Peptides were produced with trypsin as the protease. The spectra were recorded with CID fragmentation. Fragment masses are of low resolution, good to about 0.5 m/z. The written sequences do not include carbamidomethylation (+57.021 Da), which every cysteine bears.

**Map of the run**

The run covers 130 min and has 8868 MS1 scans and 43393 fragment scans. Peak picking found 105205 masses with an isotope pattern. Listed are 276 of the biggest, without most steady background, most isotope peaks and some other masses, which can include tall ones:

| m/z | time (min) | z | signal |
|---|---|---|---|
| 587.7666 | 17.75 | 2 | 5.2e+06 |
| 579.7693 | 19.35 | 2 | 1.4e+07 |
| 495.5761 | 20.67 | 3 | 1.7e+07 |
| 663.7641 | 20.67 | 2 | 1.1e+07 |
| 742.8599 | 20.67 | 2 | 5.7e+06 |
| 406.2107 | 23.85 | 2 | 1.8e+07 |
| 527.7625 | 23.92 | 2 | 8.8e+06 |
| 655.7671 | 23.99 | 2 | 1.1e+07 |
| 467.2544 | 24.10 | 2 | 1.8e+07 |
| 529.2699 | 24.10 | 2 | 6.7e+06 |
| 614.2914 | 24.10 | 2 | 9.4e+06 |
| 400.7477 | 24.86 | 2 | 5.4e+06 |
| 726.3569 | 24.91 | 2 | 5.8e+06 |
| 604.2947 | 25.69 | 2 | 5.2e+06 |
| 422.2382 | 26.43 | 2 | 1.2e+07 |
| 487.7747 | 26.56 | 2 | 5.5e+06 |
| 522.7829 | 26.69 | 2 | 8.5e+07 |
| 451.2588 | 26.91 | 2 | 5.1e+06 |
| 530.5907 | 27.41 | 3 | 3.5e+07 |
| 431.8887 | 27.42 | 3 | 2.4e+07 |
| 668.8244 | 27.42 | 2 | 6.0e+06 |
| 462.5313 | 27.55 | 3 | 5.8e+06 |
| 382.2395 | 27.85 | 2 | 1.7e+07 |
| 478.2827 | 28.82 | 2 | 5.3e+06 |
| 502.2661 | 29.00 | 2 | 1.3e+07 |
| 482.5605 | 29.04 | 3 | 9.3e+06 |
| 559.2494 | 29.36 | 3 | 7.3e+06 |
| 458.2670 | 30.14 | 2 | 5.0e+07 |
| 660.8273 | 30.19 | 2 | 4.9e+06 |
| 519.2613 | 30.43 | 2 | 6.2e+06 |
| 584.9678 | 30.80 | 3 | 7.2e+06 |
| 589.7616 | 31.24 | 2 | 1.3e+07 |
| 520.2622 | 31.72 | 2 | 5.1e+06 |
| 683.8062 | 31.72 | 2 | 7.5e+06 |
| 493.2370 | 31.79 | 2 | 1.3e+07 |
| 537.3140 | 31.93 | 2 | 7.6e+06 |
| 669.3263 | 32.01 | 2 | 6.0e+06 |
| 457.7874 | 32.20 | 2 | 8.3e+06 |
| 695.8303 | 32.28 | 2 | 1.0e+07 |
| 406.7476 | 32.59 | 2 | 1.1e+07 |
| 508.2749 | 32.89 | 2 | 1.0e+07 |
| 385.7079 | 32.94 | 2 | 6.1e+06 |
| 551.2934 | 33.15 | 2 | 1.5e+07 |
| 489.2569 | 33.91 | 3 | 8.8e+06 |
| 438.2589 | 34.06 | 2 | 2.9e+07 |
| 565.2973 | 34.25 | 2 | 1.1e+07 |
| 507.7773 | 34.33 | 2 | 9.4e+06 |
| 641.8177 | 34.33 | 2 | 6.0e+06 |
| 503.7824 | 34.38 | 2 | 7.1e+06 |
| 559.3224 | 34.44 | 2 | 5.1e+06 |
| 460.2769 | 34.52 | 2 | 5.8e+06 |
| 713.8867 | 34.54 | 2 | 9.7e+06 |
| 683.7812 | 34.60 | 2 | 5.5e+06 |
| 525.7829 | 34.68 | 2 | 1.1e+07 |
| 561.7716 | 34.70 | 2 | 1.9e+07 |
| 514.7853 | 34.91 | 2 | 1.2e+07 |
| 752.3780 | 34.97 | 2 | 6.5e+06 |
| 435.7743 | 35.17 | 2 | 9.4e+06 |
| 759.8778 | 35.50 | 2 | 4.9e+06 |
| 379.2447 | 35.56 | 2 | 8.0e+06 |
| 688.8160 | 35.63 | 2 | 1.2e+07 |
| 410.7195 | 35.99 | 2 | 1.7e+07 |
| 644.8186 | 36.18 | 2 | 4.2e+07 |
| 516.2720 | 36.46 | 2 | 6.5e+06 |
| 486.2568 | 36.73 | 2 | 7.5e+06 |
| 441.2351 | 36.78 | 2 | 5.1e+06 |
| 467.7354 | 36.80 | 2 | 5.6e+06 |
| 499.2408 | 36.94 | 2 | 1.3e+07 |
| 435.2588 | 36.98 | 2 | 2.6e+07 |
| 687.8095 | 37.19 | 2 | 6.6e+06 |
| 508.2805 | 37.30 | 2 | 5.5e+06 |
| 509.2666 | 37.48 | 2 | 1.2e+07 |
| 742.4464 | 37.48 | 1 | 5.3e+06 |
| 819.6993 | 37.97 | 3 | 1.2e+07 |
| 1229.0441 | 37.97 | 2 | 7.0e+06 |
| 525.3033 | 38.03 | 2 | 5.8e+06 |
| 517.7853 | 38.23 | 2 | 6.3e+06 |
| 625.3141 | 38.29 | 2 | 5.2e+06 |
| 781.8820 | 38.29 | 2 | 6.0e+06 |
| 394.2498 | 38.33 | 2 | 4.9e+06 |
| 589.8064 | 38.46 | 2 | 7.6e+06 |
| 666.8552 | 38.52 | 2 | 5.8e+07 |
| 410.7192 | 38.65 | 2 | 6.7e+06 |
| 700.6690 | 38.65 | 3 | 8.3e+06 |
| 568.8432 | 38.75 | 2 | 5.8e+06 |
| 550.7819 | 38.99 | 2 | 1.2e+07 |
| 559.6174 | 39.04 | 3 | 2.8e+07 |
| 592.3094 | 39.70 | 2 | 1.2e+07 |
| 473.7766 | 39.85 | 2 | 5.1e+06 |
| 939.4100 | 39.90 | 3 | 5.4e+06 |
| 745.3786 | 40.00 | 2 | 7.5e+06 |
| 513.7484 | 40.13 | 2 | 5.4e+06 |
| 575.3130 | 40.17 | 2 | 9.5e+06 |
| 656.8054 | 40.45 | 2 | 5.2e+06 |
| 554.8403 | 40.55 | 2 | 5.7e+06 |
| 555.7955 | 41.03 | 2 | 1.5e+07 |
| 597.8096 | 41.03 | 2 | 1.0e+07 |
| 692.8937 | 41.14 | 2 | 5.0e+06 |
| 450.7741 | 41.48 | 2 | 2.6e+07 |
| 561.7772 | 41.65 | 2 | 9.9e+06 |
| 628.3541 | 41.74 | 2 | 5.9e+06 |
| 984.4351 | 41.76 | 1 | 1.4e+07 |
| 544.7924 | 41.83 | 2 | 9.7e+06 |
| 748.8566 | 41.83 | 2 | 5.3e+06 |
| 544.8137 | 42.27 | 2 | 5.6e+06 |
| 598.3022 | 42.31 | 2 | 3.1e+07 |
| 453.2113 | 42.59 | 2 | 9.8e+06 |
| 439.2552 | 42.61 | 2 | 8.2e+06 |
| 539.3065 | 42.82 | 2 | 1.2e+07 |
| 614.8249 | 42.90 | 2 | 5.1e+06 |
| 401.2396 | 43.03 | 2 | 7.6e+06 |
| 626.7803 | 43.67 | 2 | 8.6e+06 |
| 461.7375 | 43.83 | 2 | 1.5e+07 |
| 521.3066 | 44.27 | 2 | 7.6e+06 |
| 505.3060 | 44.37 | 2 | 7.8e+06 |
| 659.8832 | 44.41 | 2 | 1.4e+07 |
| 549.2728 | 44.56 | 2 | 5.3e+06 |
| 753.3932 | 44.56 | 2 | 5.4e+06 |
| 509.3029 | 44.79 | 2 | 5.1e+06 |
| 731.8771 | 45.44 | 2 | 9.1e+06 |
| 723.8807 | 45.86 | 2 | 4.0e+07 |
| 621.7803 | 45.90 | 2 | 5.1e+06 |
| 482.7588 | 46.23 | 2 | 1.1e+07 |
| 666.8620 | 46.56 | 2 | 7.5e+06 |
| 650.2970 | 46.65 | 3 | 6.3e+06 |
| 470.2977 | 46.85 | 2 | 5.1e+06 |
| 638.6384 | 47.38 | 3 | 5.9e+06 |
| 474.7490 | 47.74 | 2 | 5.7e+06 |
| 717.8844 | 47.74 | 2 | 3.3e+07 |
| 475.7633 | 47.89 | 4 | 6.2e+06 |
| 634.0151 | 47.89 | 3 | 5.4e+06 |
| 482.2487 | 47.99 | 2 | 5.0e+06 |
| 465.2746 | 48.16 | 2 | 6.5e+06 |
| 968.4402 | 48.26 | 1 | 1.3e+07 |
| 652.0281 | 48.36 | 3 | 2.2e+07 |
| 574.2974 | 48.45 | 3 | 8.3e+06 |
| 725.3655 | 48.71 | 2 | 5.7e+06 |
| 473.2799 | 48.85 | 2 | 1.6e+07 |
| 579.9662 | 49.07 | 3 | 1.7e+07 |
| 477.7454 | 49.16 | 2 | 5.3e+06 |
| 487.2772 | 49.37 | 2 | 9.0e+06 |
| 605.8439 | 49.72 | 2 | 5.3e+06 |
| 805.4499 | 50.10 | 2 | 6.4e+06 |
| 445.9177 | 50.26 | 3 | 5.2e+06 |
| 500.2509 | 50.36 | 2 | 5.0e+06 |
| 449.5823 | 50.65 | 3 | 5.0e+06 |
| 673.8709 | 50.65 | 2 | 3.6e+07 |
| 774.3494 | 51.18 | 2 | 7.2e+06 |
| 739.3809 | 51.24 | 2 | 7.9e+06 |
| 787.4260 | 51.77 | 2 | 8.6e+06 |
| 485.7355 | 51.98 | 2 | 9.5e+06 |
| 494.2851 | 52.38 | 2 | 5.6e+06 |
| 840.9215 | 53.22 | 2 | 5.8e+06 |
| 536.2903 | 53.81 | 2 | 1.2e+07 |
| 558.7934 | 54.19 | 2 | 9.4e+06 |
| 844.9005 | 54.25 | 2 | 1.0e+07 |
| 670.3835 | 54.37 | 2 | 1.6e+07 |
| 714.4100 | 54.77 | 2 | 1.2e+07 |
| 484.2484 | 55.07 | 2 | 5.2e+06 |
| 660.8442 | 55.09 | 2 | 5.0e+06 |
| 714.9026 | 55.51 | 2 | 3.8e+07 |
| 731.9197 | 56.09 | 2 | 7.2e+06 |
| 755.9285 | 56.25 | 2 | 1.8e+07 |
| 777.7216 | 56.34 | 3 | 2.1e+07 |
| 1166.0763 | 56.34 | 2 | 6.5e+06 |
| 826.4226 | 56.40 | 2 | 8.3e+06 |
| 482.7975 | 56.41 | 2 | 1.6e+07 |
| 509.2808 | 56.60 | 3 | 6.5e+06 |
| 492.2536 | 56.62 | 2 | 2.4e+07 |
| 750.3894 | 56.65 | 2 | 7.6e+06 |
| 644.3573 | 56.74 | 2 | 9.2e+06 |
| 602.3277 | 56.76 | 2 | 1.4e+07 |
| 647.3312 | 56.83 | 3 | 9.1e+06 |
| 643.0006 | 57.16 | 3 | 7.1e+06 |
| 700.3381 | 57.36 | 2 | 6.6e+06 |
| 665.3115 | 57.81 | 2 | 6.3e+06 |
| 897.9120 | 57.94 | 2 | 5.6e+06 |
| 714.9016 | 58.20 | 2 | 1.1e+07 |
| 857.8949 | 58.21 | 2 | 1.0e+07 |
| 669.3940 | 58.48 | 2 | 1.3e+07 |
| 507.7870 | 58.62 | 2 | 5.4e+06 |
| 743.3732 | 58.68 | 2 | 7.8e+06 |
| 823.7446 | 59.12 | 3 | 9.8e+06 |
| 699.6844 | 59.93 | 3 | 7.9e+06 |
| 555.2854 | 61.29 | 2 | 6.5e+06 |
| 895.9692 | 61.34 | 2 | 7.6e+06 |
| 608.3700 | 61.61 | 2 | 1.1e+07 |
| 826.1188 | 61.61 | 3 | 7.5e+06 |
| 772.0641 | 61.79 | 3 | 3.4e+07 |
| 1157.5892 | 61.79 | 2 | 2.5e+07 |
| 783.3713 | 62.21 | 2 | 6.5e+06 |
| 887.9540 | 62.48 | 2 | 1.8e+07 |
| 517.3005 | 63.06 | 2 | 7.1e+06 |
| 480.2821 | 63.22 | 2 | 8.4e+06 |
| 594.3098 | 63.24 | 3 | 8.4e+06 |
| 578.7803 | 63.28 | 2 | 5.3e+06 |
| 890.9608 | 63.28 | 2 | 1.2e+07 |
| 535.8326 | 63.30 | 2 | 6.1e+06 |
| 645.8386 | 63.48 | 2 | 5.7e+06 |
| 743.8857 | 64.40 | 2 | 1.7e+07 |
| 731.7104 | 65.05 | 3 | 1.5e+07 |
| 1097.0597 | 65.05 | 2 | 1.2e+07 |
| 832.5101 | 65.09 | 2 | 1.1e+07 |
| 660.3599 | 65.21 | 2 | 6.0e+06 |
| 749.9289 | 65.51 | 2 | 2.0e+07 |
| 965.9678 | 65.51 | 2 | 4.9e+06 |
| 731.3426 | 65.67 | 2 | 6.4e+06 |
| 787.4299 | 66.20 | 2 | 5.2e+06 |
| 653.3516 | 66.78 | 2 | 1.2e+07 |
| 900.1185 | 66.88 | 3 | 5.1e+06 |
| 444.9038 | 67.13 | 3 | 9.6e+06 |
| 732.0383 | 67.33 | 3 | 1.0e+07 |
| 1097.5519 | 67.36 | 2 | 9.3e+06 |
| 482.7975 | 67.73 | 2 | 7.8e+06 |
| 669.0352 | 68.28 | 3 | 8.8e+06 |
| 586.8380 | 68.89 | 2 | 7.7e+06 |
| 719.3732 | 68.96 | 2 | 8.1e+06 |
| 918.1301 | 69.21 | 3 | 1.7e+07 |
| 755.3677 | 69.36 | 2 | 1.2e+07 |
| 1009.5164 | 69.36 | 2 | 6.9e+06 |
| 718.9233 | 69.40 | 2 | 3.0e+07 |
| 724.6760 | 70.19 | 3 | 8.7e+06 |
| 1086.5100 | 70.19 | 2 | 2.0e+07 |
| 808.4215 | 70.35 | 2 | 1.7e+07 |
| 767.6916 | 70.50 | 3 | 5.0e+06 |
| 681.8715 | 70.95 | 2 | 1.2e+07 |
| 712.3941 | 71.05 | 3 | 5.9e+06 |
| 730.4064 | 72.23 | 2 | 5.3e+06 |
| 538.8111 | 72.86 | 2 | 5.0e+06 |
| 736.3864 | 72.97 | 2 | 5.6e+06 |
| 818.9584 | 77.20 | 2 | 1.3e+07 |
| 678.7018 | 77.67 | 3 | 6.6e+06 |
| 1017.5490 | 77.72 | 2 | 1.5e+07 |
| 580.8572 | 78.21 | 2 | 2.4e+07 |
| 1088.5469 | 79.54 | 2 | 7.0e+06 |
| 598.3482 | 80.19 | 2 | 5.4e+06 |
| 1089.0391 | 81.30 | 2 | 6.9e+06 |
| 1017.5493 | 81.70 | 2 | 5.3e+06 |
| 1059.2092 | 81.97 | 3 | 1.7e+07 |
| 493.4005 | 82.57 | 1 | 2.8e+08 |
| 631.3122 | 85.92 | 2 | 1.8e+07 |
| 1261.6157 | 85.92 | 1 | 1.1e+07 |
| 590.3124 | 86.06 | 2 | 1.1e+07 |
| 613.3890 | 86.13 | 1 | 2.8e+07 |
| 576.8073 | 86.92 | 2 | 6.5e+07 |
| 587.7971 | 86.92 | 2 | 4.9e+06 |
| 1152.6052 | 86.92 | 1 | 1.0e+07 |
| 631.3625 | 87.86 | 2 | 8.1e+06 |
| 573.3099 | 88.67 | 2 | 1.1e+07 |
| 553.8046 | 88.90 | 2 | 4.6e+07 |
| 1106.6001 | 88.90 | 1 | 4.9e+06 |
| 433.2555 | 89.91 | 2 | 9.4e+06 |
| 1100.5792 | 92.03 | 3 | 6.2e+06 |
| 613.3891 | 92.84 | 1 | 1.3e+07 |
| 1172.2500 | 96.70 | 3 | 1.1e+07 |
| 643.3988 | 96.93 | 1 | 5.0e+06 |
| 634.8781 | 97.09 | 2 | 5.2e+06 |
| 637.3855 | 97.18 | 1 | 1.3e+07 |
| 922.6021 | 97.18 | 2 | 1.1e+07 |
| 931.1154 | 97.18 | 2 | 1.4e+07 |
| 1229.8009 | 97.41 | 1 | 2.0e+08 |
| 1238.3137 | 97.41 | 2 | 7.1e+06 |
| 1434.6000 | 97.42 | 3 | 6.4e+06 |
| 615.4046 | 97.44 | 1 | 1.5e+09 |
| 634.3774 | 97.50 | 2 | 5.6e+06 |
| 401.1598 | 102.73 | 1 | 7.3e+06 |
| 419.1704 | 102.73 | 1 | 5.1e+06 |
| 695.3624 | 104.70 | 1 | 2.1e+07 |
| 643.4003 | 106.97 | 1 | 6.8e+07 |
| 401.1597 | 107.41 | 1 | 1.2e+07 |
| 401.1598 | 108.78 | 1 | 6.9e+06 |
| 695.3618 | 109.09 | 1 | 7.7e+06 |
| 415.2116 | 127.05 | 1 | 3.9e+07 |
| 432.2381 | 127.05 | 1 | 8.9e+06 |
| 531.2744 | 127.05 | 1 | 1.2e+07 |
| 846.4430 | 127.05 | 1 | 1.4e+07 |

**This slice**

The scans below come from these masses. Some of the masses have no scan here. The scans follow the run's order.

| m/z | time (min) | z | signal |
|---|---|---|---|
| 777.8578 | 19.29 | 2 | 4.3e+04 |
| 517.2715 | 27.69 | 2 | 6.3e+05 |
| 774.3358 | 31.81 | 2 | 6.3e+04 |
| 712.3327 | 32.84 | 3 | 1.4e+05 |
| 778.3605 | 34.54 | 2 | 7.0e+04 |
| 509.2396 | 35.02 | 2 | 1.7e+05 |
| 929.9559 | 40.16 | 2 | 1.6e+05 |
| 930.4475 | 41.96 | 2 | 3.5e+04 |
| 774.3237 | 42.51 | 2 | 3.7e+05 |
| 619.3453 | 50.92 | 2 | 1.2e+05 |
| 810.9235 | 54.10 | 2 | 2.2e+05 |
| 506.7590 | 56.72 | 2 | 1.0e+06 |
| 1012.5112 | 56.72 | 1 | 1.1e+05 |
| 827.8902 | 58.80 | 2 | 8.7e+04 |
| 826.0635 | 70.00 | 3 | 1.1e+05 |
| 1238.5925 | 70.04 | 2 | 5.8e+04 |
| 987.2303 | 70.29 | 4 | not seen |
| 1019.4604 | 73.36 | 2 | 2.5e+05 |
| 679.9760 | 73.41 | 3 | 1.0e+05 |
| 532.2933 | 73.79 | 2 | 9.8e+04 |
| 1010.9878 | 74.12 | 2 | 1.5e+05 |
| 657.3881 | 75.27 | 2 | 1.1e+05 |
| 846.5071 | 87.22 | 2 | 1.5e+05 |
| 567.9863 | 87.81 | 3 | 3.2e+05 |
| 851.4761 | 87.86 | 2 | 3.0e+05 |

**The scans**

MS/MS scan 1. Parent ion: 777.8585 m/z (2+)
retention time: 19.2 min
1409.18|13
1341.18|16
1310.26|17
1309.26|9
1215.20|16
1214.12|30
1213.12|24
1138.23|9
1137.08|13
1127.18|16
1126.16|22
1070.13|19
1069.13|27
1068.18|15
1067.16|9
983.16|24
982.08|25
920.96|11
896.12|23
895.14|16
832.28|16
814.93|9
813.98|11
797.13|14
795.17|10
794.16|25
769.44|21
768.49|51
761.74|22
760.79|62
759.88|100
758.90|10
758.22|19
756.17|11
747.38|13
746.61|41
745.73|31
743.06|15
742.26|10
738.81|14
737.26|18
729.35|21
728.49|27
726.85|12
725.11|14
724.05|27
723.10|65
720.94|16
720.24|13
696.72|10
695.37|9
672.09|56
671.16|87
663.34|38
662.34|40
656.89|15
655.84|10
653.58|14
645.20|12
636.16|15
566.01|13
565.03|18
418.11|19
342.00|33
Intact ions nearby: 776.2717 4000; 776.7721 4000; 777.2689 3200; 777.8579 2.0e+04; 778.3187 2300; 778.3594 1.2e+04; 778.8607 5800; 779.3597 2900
Fragment annotation: 418.11 -> y4, 565.03 -> y5 +M[+15.9949], 636.16 -> y6 +A, 723.10 -> y7 +S, 794.16 -> y8 +A, 895.14 -> y9 +T, 982.08 -> y10 +S, 1069.13 -> y11 +S, 1126.16 -> y12 +G, 1213.12 -> y13 +S, 1341.18 -> y14 +Q, 671.16 -> y14²⁺, 342.00 -> b3 +NVQ, 832.28 -> b9, 1137.08 -> b12 +SAM[+15.9949], 1309.26 -> b14 +GD, 743.06 -> b8-H2O, 813.98 -> b9-H2O, 768.49 -> precursor-H2O²⁺, 724.05 -> y7 iso1, 795.17 -> y8 iso1, 1070.13 -> y11 iso1, 1127.18 -> y12 iso1, 1138.23 -> b12 iso1
Possible peptides:
1) NVQSGSSTASAM[+15.9949]GDVK (confident, 99%)

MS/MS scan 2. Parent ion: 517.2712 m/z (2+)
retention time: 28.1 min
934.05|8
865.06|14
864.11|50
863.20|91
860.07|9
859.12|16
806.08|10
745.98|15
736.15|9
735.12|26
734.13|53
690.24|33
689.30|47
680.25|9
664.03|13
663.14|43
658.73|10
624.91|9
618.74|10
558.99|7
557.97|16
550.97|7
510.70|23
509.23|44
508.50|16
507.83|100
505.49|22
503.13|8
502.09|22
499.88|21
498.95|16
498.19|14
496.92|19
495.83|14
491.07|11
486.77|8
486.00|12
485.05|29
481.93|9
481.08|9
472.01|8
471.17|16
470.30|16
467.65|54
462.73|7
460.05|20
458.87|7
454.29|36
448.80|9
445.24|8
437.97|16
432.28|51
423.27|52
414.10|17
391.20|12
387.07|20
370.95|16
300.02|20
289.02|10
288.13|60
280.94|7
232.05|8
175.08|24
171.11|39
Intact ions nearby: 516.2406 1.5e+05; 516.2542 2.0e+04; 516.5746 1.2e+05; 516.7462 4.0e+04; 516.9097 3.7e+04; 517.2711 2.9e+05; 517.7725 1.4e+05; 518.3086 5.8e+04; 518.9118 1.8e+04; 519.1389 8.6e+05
Fragment annotation: 175.08 -> y1 +R, 288.13 -> y2 +L, 387.07 -> y3 +V, 663.14 -> y5 +M[+15.9949]E, 734.13 -> y6 +A, 863.20 -> y7 +E, 432.28 -> y7²⁺, 467.65 -> y8²⁺ +A, 171.11 -> b2 +VA, 300.02 -> b3 +E, 370.95 -> b4 +A, 859.12 -> b8, 498.19 -> y4-H2O, 458.87 -> y8-H2O²⁺, 507.83 -> precursor-H2O²⁺, 664.03 -> y5 iso1, 735.12 -> y6 iso1, 860.07 -> b8 iso1, 864.11 -> y7 iso1
Possible peptides:
1) VAEAM[+15.9949]EVLR (confident, 99%)

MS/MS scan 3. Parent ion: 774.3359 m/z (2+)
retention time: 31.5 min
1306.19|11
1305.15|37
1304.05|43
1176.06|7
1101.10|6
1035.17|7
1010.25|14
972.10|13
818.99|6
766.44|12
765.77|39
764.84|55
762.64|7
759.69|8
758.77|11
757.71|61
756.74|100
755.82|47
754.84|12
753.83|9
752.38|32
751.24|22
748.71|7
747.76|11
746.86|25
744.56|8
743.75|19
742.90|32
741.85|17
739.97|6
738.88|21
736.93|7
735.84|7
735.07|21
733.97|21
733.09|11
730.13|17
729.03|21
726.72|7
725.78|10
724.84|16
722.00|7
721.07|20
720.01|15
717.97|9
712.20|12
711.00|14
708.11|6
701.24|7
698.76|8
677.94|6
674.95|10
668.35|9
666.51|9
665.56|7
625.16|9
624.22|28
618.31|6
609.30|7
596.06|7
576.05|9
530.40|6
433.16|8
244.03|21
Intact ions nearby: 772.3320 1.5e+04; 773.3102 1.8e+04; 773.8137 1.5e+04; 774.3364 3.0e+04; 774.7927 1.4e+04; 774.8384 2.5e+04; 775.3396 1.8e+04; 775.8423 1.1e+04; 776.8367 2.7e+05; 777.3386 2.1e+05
Fragment annotation: none made
Possible peptides: no peptide assigned

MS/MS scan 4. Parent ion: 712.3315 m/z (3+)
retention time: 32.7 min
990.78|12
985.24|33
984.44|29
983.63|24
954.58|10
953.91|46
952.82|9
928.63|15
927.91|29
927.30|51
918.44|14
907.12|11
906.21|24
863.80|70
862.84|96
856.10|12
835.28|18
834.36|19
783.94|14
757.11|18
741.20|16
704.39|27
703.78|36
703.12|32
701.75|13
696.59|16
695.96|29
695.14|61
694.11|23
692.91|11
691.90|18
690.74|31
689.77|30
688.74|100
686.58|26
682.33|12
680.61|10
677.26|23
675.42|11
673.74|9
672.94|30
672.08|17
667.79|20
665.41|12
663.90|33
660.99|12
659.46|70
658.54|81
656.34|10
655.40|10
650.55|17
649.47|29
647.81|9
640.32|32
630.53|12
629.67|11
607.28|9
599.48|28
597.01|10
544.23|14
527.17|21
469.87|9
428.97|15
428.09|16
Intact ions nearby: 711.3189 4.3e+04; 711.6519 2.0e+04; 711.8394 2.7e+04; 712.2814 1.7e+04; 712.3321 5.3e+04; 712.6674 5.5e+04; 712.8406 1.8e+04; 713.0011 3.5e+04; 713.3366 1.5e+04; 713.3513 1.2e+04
Fragment annotation: 834.36 -> y16²⁺, 862.84 -> y17²⁺ +G, 927.30 -> y18²⁺ +E, 688.74 -> y20³⁺ +PL, 640.32 -> b13²⁺
Possible peptides:
1) APLEGGECGAAEHVDVGNQPK (probable, 90%)

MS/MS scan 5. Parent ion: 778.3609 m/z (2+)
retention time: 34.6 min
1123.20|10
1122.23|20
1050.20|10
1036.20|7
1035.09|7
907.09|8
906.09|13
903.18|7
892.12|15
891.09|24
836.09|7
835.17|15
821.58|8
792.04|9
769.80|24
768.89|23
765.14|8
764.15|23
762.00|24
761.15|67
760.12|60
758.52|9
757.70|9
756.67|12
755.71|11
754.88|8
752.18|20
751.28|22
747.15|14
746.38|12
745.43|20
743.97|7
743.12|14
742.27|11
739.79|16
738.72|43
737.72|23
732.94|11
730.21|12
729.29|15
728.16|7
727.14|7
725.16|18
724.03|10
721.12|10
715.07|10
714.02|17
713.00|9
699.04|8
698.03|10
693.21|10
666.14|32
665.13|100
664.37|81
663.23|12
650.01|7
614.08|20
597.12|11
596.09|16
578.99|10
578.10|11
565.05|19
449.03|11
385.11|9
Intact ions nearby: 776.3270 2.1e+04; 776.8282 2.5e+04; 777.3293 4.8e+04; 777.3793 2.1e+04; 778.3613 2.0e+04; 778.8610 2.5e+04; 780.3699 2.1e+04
Fragment annotation: 449.03 -> y4, 578.10 -> y5 +E, 665.13 -> y6 +S, 764.15 -> y7 +V, 835.17 -> y8 +A, 906.09 -> y9 +A, 664.37 -> y12²⁺ +EYE, 650.01 -> b5, 721.12 -> b6 +A, 792.04 -> b7 +A, 891.09 -> b8 +V, 747.15 -> y7-NH3, 693.21 -> a6, 666.14 -> y6 iso1, 765.14 -> y7 iso1, 836.09 -> y8 iso1, 892.12 -> b8 iso1, 907.09 -> y9 iso1
Possible peptides:
1) LDEYEAAVSESNTK (confident, 99%)

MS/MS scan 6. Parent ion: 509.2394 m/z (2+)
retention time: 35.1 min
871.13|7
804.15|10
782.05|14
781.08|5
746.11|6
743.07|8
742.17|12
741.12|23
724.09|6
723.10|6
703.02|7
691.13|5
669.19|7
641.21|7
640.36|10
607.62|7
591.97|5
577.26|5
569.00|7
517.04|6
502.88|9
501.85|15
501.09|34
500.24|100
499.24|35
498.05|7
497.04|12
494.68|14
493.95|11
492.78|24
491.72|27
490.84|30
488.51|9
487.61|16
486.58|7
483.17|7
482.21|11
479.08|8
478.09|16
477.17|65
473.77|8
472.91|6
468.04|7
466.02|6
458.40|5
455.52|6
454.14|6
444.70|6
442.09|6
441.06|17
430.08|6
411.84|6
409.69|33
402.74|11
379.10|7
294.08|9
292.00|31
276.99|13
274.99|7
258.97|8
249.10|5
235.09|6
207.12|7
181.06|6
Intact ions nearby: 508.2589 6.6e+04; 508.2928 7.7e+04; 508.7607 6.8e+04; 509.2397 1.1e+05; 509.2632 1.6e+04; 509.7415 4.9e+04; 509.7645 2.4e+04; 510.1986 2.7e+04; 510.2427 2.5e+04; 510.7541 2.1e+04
Fragment annotation: 294.08 -> y2 +FK, 441.06 -> y3 +F, 640.36 -> y5 +AQ, 741.12 -> y6 +T, 276.99 -> b2 +M[+15.9949]E, 577.26 -> b5 +TAQ, 871.13 -> b7 +FF, 258.97 -> b2-H2O, 249.10 -> a2, 500.24 -> precursor-H2O²⁺, 442.09 -> y3 iso1, 742.17 -> y6 iso1
Possible peptides:
1) M[+15.9949]ETAQFFK (confident, 99%)

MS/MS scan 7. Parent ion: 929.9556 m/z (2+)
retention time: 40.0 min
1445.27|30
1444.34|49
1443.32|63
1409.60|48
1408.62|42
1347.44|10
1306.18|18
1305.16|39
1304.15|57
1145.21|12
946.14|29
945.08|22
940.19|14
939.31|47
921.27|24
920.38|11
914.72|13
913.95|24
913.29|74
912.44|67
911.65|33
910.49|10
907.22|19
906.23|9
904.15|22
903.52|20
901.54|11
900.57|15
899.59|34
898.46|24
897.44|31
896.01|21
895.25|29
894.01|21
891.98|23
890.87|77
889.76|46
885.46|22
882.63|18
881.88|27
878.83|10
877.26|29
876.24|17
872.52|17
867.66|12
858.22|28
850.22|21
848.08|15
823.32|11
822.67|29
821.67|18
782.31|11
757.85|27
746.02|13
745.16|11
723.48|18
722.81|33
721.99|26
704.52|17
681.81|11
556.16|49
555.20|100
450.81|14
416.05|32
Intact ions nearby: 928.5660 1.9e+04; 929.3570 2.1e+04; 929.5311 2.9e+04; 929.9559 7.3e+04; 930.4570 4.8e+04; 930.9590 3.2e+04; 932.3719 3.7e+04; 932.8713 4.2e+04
Fragment annotation: 555.20 -> y5, 858.22 -> y8 +STD, 945.08 -> y9 +S, 1145.21 -> y11 +SL, 1443.32 -> y14 +PSN, 722.81 -> y14²⁺, 757.85 -> y15²⁺ +A, 821.67 -> y16²⁺ +Q, 872.52 -> y17²⁺ +T, 416.05 -> b4, 1304.15 -> b13, 556.16 -> y5 iso1, 1305.16 -> b13 iso1, 1444.34 -> y14 iso1
Possible peptides:
1) DTQAPSNSLSSTDPPTLK (probable, 90%)

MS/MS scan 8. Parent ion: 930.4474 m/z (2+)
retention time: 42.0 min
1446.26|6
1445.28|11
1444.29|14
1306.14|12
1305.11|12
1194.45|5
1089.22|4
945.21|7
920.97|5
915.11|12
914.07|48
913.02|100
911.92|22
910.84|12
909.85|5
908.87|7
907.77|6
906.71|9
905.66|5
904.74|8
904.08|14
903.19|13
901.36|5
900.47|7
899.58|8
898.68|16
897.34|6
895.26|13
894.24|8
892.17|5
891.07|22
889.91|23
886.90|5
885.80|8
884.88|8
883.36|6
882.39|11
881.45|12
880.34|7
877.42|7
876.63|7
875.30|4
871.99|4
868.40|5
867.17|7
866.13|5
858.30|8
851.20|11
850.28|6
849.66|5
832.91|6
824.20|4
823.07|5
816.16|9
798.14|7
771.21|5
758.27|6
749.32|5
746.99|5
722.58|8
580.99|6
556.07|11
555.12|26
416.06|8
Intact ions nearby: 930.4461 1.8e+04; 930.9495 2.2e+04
Compared with scan 7, this peptide measures about 0.98 Da heavier. The peaks in common include that scan's b4, y5, y8, y9, y14²⁺ and y15²⁺.
Fragment annotation: 555.12 -> y5, 771.21 -> y7 +TD, 858.30 -> y8 +S, 945.21 -> y9 +S, 1444.29 -> y14, 722.58 -> y14²⁺, 758.27 -> y15²⁺ +A, 416.06 -> b4, 1089.22 -> b11, 1305.11 -> b13 +TD, 556.07 -> y5 iso1, 1306.14 -> b13 iso1, 1445.28 -> y14 iso1
Possible peptides:
1) DTQAPSN[+0.9840]SLSSTDPPTLK (possible, 50%)

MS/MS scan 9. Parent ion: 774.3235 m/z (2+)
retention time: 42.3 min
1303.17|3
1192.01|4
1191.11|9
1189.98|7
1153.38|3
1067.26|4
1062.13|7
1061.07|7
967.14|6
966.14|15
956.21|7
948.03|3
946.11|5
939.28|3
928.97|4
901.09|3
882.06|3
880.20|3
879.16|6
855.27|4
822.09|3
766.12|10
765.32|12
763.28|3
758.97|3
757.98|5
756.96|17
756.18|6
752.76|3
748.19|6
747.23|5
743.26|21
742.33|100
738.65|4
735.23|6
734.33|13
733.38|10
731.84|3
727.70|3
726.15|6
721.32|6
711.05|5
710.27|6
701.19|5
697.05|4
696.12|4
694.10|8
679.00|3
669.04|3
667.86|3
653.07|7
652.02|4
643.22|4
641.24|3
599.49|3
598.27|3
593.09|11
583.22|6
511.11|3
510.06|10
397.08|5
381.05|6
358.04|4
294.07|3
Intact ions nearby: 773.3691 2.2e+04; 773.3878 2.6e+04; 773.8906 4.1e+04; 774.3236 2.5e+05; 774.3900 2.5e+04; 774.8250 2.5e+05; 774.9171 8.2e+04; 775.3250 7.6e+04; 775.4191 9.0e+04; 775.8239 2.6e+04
Fragment annotation: 294.07 -> y2 +M[+15.9949]K, 381.05 -> y3 +S, 510.06 -> y4 +E, 696.12 -> y5 +W, 946.11 -> y7 +SY, 1061.07 -> y8 +D, 358.04 -> b3 +M[+15.9949]PL, 679.00 -> y5-NH3, 765.32 -> precursor-H2O²⁺, 511.11 -> y4 iso1
Possible peptides:
1) M[+15.9949]PLEDSYWESM[+15.9949]K (probable, 85%)

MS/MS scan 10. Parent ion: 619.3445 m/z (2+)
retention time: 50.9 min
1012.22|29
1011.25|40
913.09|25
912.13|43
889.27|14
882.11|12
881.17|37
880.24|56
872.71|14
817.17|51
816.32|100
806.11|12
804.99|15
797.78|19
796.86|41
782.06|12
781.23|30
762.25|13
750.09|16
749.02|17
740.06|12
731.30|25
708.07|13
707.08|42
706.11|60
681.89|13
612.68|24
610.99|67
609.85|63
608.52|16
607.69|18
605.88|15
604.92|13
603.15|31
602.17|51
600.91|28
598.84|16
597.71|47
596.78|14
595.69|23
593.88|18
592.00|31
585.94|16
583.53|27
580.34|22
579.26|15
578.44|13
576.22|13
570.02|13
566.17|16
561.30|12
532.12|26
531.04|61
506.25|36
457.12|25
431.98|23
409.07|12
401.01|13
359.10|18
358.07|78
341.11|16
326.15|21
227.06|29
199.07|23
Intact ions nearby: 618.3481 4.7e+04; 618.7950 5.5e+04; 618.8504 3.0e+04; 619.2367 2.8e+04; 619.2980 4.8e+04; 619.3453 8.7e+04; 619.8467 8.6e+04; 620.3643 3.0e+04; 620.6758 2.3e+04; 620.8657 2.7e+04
Fragment annotation: 358.07 -> y3 +PNK, 457.12 -> y4 +V, 749.02 -> y6 +EY, 912.13 -> y7 +Y, 1011.25 -> y8 +V, 506.25 -> y8²⁺, 227.06 -> b2 +LL, 326.15 -> b3 +V, 781.23 -> b6 +YEY, 880.24 -> b7 +V, 199.07 -> a2, 609.85 -> precursor-H2O²⁺, 610.99 -> precursor-NH3²⁺, 359.10 -> y3 iso1, 782.06 -> b6 iso1, 881.17 -> b7 iso1, 913.09 -> y7 iso1, 1012.22 -> y8 iso1
Possible peptides:
1) LLVYEYVPNK (probable, 95%)

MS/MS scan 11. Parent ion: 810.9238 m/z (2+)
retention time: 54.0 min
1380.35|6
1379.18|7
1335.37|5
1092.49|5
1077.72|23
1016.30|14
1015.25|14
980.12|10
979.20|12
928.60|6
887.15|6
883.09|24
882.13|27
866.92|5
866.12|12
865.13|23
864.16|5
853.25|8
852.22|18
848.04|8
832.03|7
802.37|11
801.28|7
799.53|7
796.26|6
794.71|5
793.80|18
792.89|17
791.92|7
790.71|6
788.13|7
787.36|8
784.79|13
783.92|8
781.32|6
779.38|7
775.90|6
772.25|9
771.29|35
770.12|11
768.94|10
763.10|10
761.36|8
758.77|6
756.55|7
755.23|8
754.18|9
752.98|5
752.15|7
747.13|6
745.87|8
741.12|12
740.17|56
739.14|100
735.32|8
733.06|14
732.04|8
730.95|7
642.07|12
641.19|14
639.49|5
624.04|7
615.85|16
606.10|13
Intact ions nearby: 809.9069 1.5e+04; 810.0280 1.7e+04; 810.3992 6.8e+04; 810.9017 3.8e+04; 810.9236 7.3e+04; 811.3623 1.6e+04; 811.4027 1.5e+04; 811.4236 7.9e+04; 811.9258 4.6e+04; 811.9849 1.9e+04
Fragment annotation: 642.07 -> y5, 739.14 -> y6 +P, 852.22 -> y7 +I, 1015.25 -> y8 +Y, 754.18 -> y12²⁺, 606.10 -> b5, 882.13 -> b7 +YI, 979.20 -> b8 +P, 624.04 -> y5-H2O, 752.15 -> b6-NH3, 864.16 -> b7-H2O, 865.13 -> b7-NH3, 740.17 -> y6 iso1, 853.25 -> y7 iso1, 866.12 -> b7-NH3 iso1
Possible peptides:
1) LQSNYYIPEQLPR (probable, 90%)

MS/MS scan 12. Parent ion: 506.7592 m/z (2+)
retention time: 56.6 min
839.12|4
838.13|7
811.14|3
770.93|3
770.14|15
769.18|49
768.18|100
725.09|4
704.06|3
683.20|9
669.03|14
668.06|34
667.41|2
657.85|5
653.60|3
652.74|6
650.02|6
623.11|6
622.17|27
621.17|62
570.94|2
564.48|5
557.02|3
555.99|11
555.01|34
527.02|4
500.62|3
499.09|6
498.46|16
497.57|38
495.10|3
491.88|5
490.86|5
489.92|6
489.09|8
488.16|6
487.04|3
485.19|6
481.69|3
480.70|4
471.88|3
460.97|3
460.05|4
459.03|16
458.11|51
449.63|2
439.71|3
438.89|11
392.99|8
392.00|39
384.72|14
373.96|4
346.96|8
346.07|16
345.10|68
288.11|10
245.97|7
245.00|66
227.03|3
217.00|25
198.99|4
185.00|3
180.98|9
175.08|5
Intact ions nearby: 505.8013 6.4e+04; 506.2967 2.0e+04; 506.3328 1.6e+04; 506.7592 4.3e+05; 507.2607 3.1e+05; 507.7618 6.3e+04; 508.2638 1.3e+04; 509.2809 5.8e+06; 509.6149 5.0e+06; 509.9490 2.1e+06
Fragment annotation: 175.08 -> y1 +R, 288.11 -> y2 +L, 345.10 -> y3 +G, 458.11 -> y4 +I, 621.17 -> y5 +Y, 768.18 -> y6 +F, 384.72 -> y6²⁺, 245.00 -> b2 +DE, 392.00 -> b3 +F, 555.01 -> b4 +Y, 668.06 -> b5 +I, 725.09 -> b6 +G, 838.13 -> b7 +L, 373.96 -> b3-H2O, 650.02 -> b5-H2O, 217.00 -> a2, 527.02 -> a4, 497.57 -> precursor-H2O²⁺, 392.99 -> b3 iso1, 459.03 -> y4 iso1, 555.99 -> b4 iso1, 622.17 -> y5 iso1, 669.03 -> b5 iso1, 769.18 -> y6 iso1, 839.12 -> b7 iso1
Possible peptides:
1) DEFYIGLR (confident, 99%)

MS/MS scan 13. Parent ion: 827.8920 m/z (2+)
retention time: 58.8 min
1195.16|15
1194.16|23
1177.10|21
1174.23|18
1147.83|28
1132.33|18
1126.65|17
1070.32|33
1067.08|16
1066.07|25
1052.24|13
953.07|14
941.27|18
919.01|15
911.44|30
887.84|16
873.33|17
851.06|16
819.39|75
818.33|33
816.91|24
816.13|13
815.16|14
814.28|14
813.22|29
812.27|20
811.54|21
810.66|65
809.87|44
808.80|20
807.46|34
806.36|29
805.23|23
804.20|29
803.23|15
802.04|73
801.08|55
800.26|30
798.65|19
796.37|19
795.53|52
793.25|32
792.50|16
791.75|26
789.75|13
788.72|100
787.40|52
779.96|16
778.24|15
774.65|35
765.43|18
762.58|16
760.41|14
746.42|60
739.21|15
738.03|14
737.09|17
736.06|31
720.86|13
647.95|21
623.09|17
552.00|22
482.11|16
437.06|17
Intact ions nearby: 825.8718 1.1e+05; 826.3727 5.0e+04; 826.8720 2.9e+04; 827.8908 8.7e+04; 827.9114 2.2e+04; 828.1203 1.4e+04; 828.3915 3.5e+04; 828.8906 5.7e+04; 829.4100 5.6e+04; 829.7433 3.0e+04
Fragment annotation: 437.06 -> y3 +FDR, 552.00 -> y4 +D, 623.09 -> y5 +A, 736.06 -> y6 +L, 851.06 -> y7 +D, 1066.07 -> y9 +NT, 1194.16 -> y10 +Q, 746.42 -> y13²⁺ +PSI, 804.20 -> b7, 919.01 -> b8 +D, 737.09 -> y6 iso1, 1067.08 -> y9 iso1, 1195.16 -> y10 iso1
Possible peptides:
1) YPSIQNTDLADFDR (confident, 98%)

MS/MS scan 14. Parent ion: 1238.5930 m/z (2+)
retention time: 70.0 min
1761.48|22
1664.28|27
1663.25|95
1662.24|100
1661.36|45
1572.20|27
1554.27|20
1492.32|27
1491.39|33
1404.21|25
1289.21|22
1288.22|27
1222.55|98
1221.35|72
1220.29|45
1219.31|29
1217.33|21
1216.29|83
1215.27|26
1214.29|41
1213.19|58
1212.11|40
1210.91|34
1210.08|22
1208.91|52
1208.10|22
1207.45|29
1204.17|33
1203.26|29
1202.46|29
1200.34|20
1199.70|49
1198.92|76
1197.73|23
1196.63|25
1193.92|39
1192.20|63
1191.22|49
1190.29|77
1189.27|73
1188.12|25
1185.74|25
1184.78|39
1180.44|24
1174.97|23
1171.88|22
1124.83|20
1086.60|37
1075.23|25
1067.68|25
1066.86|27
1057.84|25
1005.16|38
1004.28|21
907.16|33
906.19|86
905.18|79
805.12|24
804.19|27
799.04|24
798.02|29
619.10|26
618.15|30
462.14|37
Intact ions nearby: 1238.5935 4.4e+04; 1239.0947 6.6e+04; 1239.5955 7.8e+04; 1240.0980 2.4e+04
Fragment annotation: 462.14 -> y4, 618.15 -> y6 +GV, 804.19 -> y7 +W, 905.18 -> y8 +T, 1004.28 -> y9 +V, 1075.23 -> y10 +A, 1189.27 -> y11 +N, 1288.22 -> y12 +V, 1661.36 -> y16, 1188.12 -> b13, 798.02 -> b9-NH3, 1554.27 -> b17-NH3, 1289.21 -> y12 iso1
Possible peptides:
1) GGDDGISNVGNSDVNAVTWGVFPAK (confident, 99%)

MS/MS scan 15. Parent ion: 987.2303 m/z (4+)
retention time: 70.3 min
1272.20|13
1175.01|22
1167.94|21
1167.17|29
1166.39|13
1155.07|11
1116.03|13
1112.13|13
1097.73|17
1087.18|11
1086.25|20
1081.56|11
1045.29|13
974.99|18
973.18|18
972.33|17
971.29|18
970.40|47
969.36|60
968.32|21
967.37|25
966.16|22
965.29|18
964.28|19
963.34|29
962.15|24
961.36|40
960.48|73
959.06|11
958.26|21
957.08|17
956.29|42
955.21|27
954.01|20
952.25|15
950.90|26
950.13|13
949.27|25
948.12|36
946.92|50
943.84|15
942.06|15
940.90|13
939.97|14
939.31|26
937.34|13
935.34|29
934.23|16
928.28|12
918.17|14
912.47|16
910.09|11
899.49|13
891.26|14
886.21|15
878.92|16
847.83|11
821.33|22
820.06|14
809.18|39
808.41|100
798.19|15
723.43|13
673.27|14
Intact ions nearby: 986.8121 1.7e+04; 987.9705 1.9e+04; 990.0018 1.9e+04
Fragment annotation: none made
Possible peptides: unassigned

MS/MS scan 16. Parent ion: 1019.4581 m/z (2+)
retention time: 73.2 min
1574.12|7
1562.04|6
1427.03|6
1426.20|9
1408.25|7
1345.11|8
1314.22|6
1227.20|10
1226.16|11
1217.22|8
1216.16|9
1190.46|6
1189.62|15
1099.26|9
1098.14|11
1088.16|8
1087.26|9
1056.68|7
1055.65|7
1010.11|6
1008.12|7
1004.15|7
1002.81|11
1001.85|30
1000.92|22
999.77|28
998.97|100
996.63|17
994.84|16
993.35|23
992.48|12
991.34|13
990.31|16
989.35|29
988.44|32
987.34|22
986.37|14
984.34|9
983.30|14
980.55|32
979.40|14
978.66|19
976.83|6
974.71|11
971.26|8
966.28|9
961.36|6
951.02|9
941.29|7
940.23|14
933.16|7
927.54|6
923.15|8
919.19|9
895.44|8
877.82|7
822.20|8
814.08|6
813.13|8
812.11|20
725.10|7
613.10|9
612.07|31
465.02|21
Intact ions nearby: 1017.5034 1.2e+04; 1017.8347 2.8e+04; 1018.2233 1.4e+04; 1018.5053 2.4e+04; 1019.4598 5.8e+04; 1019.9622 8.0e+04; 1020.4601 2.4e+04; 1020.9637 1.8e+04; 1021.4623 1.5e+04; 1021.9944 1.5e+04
Fragment annotation: 465.02 -> y4, 612.07 -> y5 +F, 725.10 -> y6 +I, 812.11 -> y7 +S, 940.23 -> y8 +Q, 1087.26 -> y9 +F, 919.19 -> y15²⁺, 822.20 -> b7, 1098.14 -> b9 +EF, 933.16 -> b8-H2O, 613.10 -> y5 iso1, 813.13 -> y7 iso1, 941.29 -> y8 iso1, 1099.26 -> b9 iso1
Possible peptides:
1) EAYLSEEEFQSIFGM[+15.9949]NK (confident, 99%)

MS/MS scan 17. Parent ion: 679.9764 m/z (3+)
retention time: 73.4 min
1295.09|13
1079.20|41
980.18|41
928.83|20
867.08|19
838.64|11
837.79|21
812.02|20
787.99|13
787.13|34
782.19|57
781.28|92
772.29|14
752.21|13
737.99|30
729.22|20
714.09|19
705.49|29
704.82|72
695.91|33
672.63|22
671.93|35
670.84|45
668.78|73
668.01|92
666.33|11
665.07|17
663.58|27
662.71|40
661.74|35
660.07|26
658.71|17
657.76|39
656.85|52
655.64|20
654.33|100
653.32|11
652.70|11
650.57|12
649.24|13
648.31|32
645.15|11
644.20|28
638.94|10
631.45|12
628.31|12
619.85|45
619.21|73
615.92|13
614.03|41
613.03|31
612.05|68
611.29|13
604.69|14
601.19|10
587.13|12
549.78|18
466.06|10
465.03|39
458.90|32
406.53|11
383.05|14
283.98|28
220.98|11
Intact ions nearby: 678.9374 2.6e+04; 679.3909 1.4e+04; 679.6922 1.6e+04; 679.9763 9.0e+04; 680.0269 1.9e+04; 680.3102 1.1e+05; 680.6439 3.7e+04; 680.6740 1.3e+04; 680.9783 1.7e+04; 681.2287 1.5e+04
Fragment annotation: 465.03 -> y4, 612.05 -> y5 +F, 737.99 -> y12²⁺, 781.28 -> y13²⁺ +S, 837.79 -> y14²⁺ +L, 549.78 -> b9²⁺, 614.03 -> b10²⁺ +Q, 714.09 -> b12²⁺ +SI, 787.13 -> b13²⁺ +F, 648.31 -> b11-H2O²⁺, 704.82 -> b12-H2O²⁺, 466.06 -> y4 iso1, 613.03 -> y5 iso1
Possible peptides:
1) EAYLSEEEFQSIFGM[+15.9949]NK (probable, 85%)

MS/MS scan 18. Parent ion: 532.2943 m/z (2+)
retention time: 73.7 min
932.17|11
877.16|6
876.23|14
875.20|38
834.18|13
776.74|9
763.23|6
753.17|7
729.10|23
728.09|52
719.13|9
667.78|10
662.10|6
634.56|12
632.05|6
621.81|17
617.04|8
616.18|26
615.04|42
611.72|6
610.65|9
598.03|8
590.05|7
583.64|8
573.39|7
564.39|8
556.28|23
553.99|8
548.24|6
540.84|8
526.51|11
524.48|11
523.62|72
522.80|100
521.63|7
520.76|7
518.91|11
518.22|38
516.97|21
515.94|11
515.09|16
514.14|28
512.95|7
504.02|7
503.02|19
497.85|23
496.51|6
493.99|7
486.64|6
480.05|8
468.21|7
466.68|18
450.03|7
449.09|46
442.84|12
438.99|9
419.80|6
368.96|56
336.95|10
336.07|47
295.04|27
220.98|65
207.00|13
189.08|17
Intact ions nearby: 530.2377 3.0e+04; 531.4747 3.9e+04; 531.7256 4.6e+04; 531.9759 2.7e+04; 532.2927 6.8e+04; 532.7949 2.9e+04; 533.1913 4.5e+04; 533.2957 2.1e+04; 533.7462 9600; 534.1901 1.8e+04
Fragment annotation: 189.08 -> y2 +GL, 336.07 -> y3 +F, 449.09 -> y4 +I, 548.24 -> y5 +V, 662.10 -> y6 +N, 763.23 -> y7 +T, 834.18 -> y8 +A, 615.04 -> b7, 728.09 -> b8 +I, 875.20 -> b9 +F, 932.17 -> b10 +G, 598.03 -> b7-NH3, 522.80 -> precursor-H2O²⁺, 450.03 -> y4 iso1, 729.10 -> b8 iso1, 876.23 -> b9 iso1
Possible peptides:
1) TGAATNVIFGL (confident, 99%)

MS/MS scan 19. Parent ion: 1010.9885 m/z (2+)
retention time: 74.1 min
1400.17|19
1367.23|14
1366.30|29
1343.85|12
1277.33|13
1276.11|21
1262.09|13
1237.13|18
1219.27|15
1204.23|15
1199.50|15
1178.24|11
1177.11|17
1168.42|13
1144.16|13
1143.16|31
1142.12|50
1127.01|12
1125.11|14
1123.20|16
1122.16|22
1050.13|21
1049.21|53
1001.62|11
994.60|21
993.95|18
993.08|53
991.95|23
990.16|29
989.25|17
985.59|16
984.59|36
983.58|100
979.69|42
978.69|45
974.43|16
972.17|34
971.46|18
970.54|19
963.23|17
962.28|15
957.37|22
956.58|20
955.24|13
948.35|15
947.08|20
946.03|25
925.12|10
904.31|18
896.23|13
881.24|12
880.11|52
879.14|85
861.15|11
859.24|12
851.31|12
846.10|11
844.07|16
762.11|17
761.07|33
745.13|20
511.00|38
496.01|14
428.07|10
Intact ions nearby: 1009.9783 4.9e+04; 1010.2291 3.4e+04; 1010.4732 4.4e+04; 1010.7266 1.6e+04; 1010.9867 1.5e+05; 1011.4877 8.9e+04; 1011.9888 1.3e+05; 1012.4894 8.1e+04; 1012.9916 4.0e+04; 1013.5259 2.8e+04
Fragment annotation: 496.01 -> y4, 859.24 -> y7 +SLY, 962.28 -> b9
Possible peptides:
1) AAAINTIM[+15.9949]CLSSLYDYAK (likely, 65%)

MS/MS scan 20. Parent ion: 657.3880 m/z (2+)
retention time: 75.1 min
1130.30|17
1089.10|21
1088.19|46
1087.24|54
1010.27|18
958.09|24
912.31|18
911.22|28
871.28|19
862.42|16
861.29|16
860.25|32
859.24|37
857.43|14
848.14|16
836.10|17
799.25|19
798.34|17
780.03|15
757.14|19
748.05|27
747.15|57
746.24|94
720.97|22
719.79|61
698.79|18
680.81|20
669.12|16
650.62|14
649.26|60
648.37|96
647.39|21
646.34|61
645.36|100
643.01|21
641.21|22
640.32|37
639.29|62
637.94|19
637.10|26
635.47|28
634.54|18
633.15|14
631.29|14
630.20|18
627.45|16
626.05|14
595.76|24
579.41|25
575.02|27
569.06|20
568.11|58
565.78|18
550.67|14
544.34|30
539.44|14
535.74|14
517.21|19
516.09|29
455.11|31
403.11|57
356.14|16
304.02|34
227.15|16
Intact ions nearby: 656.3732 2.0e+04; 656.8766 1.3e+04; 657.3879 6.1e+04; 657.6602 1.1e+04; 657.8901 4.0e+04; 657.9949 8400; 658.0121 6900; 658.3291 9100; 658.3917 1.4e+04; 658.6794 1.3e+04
Fragment annotation: 304.02 -> y2 +ER, 403.11 -> y3 +V, 516.09 -> y4 +L, 645.36 -> y5 +E, 746.24 -> y6 +T, 859.24 -> y7 +L, 1087.24 -> y9 +EV, 544.34 -> y9²⁺, 227.15 -> b2 +LI, 356.14 -> b3 +E, 455.11 -> b4 +V, 568.11 -> b5 +L, 669.12 -> b6 +T, 798.34 -> b7 +E, 911.22 -> b8 +L, 1010.27 -> b9 +V, 648.37 -> precursor-H2O²⁺, 569.06 -> b5 iso1, 747.15 -> y6 iso1, 912.31 -> b8 iso1, 1088.19 -> y9 iso1
Possible peptides:
1) LIEVLTELVER (confident, 99%)

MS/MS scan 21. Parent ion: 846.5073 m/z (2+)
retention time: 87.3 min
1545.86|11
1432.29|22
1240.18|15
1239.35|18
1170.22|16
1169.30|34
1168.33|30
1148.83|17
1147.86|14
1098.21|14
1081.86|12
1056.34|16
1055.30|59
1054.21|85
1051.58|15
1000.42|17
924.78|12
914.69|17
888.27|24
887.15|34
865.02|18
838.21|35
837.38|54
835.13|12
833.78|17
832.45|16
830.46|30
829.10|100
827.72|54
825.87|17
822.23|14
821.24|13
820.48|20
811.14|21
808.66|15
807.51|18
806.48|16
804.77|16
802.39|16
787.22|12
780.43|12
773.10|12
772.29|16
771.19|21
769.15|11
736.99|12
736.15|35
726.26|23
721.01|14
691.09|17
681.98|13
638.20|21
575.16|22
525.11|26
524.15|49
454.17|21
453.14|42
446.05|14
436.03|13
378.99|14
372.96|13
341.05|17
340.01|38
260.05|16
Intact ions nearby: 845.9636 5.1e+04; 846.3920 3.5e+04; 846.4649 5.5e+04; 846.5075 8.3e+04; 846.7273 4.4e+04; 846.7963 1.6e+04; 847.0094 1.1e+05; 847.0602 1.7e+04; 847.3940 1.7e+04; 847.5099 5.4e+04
Fragment annotation: 260.05 -> y2 +LK, 372.96 -> y3 +I, 772.29 -> y7, 1168.33 -> y11, 726.26 -> y14²⁺ +VIA, 340.01 -> b3 +[+27.9949]-VLV, 453.14 -> b4 +I, 524.15 -> b5 +A, 638.20 -> b6 +N, 837.38 -> precursor-H2O²⁺
Possible peptides:
1) [+27.9949]-VLVIANPANTNALILK (probable, 90%)

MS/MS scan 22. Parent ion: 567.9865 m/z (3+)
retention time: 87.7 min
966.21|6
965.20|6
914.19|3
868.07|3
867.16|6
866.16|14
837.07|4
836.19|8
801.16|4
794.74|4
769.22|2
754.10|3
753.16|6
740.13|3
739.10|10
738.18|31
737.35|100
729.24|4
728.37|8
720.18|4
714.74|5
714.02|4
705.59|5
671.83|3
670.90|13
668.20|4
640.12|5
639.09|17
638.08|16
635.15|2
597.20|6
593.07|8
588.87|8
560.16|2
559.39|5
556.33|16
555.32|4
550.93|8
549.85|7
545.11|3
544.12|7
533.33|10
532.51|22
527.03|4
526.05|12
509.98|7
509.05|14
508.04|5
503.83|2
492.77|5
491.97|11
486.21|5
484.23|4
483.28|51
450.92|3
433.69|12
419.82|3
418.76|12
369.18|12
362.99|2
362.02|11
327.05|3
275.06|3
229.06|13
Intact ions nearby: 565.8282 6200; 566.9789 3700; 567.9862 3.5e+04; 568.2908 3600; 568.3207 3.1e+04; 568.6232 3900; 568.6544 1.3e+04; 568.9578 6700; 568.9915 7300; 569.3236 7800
Fragment annotation: 275.06 -> y2 +QK, 362.02 -> y3 +S, 509.05 -> y4 +F, 638.08 -> y5 +E, 369.18 -> y6²⁺ +V, 836.19 -> y7 +V, 418.76 -> y7²⁺, 794.74 -> y15²⁺, 229.06 -> b2 +ID, 526.05 -> b5 +PSI, 639.09 -> b6 +L, 753.16 -> b8 +GG, 866.16 -> b9 +L, 433.69 -> b9²⁺, 483.28 -> b10²⁺ +V, 670.90 -> b13²⁺ +VEF, 491.97 -> y4-NH3, 728.37 -> y14-H2O²⁺, 508.04 -> b5-H2O, 532.51 -> y10²⁺ or b11²⁺, 737.35 -> y14²⁺ or y6, 362.99 -> y3 iso1, 492.77 -> y4-NH3 iso1, 527.03 -> b5 iso1, 640.12 -> b6 iso1, 754.10 -> b8 iso1, 837.07 -> y7 iso1, 867.16 -> b9 iso1
Possible peptides:
1) IDPSILGGLVVEFSQK (confident, 99%)

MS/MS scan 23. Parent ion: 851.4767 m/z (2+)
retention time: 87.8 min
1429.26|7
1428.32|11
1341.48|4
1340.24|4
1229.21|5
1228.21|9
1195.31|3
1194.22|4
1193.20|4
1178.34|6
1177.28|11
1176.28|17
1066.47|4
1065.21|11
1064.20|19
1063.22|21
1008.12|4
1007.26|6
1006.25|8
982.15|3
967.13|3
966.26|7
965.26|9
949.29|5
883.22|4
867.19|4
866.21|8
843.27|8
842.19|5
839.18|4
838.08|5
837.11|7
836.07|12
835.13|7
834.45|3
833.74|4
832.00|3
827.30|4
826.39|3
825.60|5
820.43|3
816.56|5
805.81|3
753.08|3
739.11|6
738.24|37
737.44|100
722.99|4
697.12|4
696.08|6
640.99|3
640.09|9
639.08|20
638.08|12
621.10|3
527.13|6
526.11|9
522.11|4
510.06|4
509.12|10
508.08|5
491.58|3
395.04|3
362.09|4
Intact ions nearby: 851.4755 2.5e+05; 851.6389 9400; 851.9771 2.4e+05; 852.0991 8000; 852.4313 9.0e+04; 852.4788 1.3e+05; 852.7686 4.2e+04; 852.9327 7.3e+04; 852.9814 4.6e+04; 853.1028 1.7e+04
The same neutral mass as scan 22, at another charge and at about the same time. Recurring here: scan 22's b5, b6, b8, b9, y3, y4, y5 and y7.
Fragment annotation: 362.09 -> y3 +SQK, 509.12 -> y4 +F, 638.08 -> y5 +E, 836.07 -> y7 +VV, 949.29 -> y8 +L, 1006.25 -> y9 +G, 1063.22 -> y10 +G, 1176.28 -> y11 +L, 737.44 -> y14²⁺ +PSI, 526.11 -> b5, 639.08 -> b6 +L, 696.08 -> b7 +G, 753.08 -> b8 +G, 866.21 -> b9 +L, 965.26 -> b10 +V, 1193.20 -> b12 +VE, 395.04 -> b4-H2O, 508.08 -> b5-H2O, 842.19 -> precursor-H2O²⁺, 843.27 -> precursor-NH3²⁺, 510.06 -> y4 iso1, 640.09 -> b6 iso1, 837.11 -> y7 iso1, 867.19 -> b9 iso1, 1007.26 -> y9 iso1, 1177.28 -> y11 iso1, 1194.22 -> b12 iso1
Possible peptides:
1) IDPSILGGLVVEFSQK (confident, 99%)

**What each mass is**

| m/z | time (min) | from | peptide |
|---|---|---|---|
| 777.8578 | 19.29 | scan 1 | NVQSGSSTASAM[+15.9949]GDVK |
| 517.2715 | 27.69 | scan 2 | VAEAM[+15.9949]EVLR |
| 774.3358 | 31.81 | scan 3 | unknown |
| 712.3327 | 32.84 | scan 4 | APLEGGECGAAEHVDVGNQPK |
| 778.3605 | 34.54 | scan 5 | LDEYEAAVSESNTK |
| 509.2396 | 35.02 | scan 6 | M[+15.9949]ETAQFFK |
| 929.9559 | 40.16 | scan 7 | DTQAPSNSLSSTDPPTLK |
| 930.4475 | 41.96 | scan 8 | DTQAPSN[+0.9840]SLSSTDPPTLK (uncertain) |
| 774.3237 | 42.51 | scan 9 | M[+15.9949]PLEDSYWESM[+15.9949]K |
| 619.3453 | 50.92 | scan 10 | LLVYEYVPNK |
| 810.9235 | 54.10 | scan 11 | LQSNYYIPEQLPR |
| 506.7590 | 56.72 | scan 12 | DEFYIGLR |
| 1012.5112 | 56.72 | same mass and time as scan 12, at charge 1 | DEFYIGLR |
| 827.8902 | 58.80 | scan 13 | YPSIQNTDLADFDR |
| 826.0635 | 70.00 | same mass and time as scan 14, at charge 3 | GGDDGISNVGNSDVNAVTWGVFPAK |
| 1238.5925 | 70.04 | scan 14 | GGDDGISNVGNSDVNAVTWGVFPAK |
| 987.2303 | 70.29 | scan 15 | unknown |
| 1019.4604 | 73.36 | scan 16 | EAYLSEEEFQSIFGM[+15.9949]NK |
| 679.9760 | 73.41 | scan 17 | EAYLSEEEFQSIFGM[+15.9949]NK |
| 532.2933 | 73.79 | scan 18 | TGAATNVIFGL |
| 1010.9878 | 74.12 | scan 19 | AAAINTIM[+15.9949]CLSSLYDYAK (uncertain) |
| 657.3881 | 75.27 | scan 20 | LIEVLTELVER |
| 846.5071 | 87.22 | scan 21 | [+27.9949]-VLVIANPANTNALILK |
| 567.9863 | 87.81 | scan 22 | IDPSILGGLVVEFSQK |
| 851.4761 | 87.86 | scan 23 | IDPSILGGLVVEFSQK |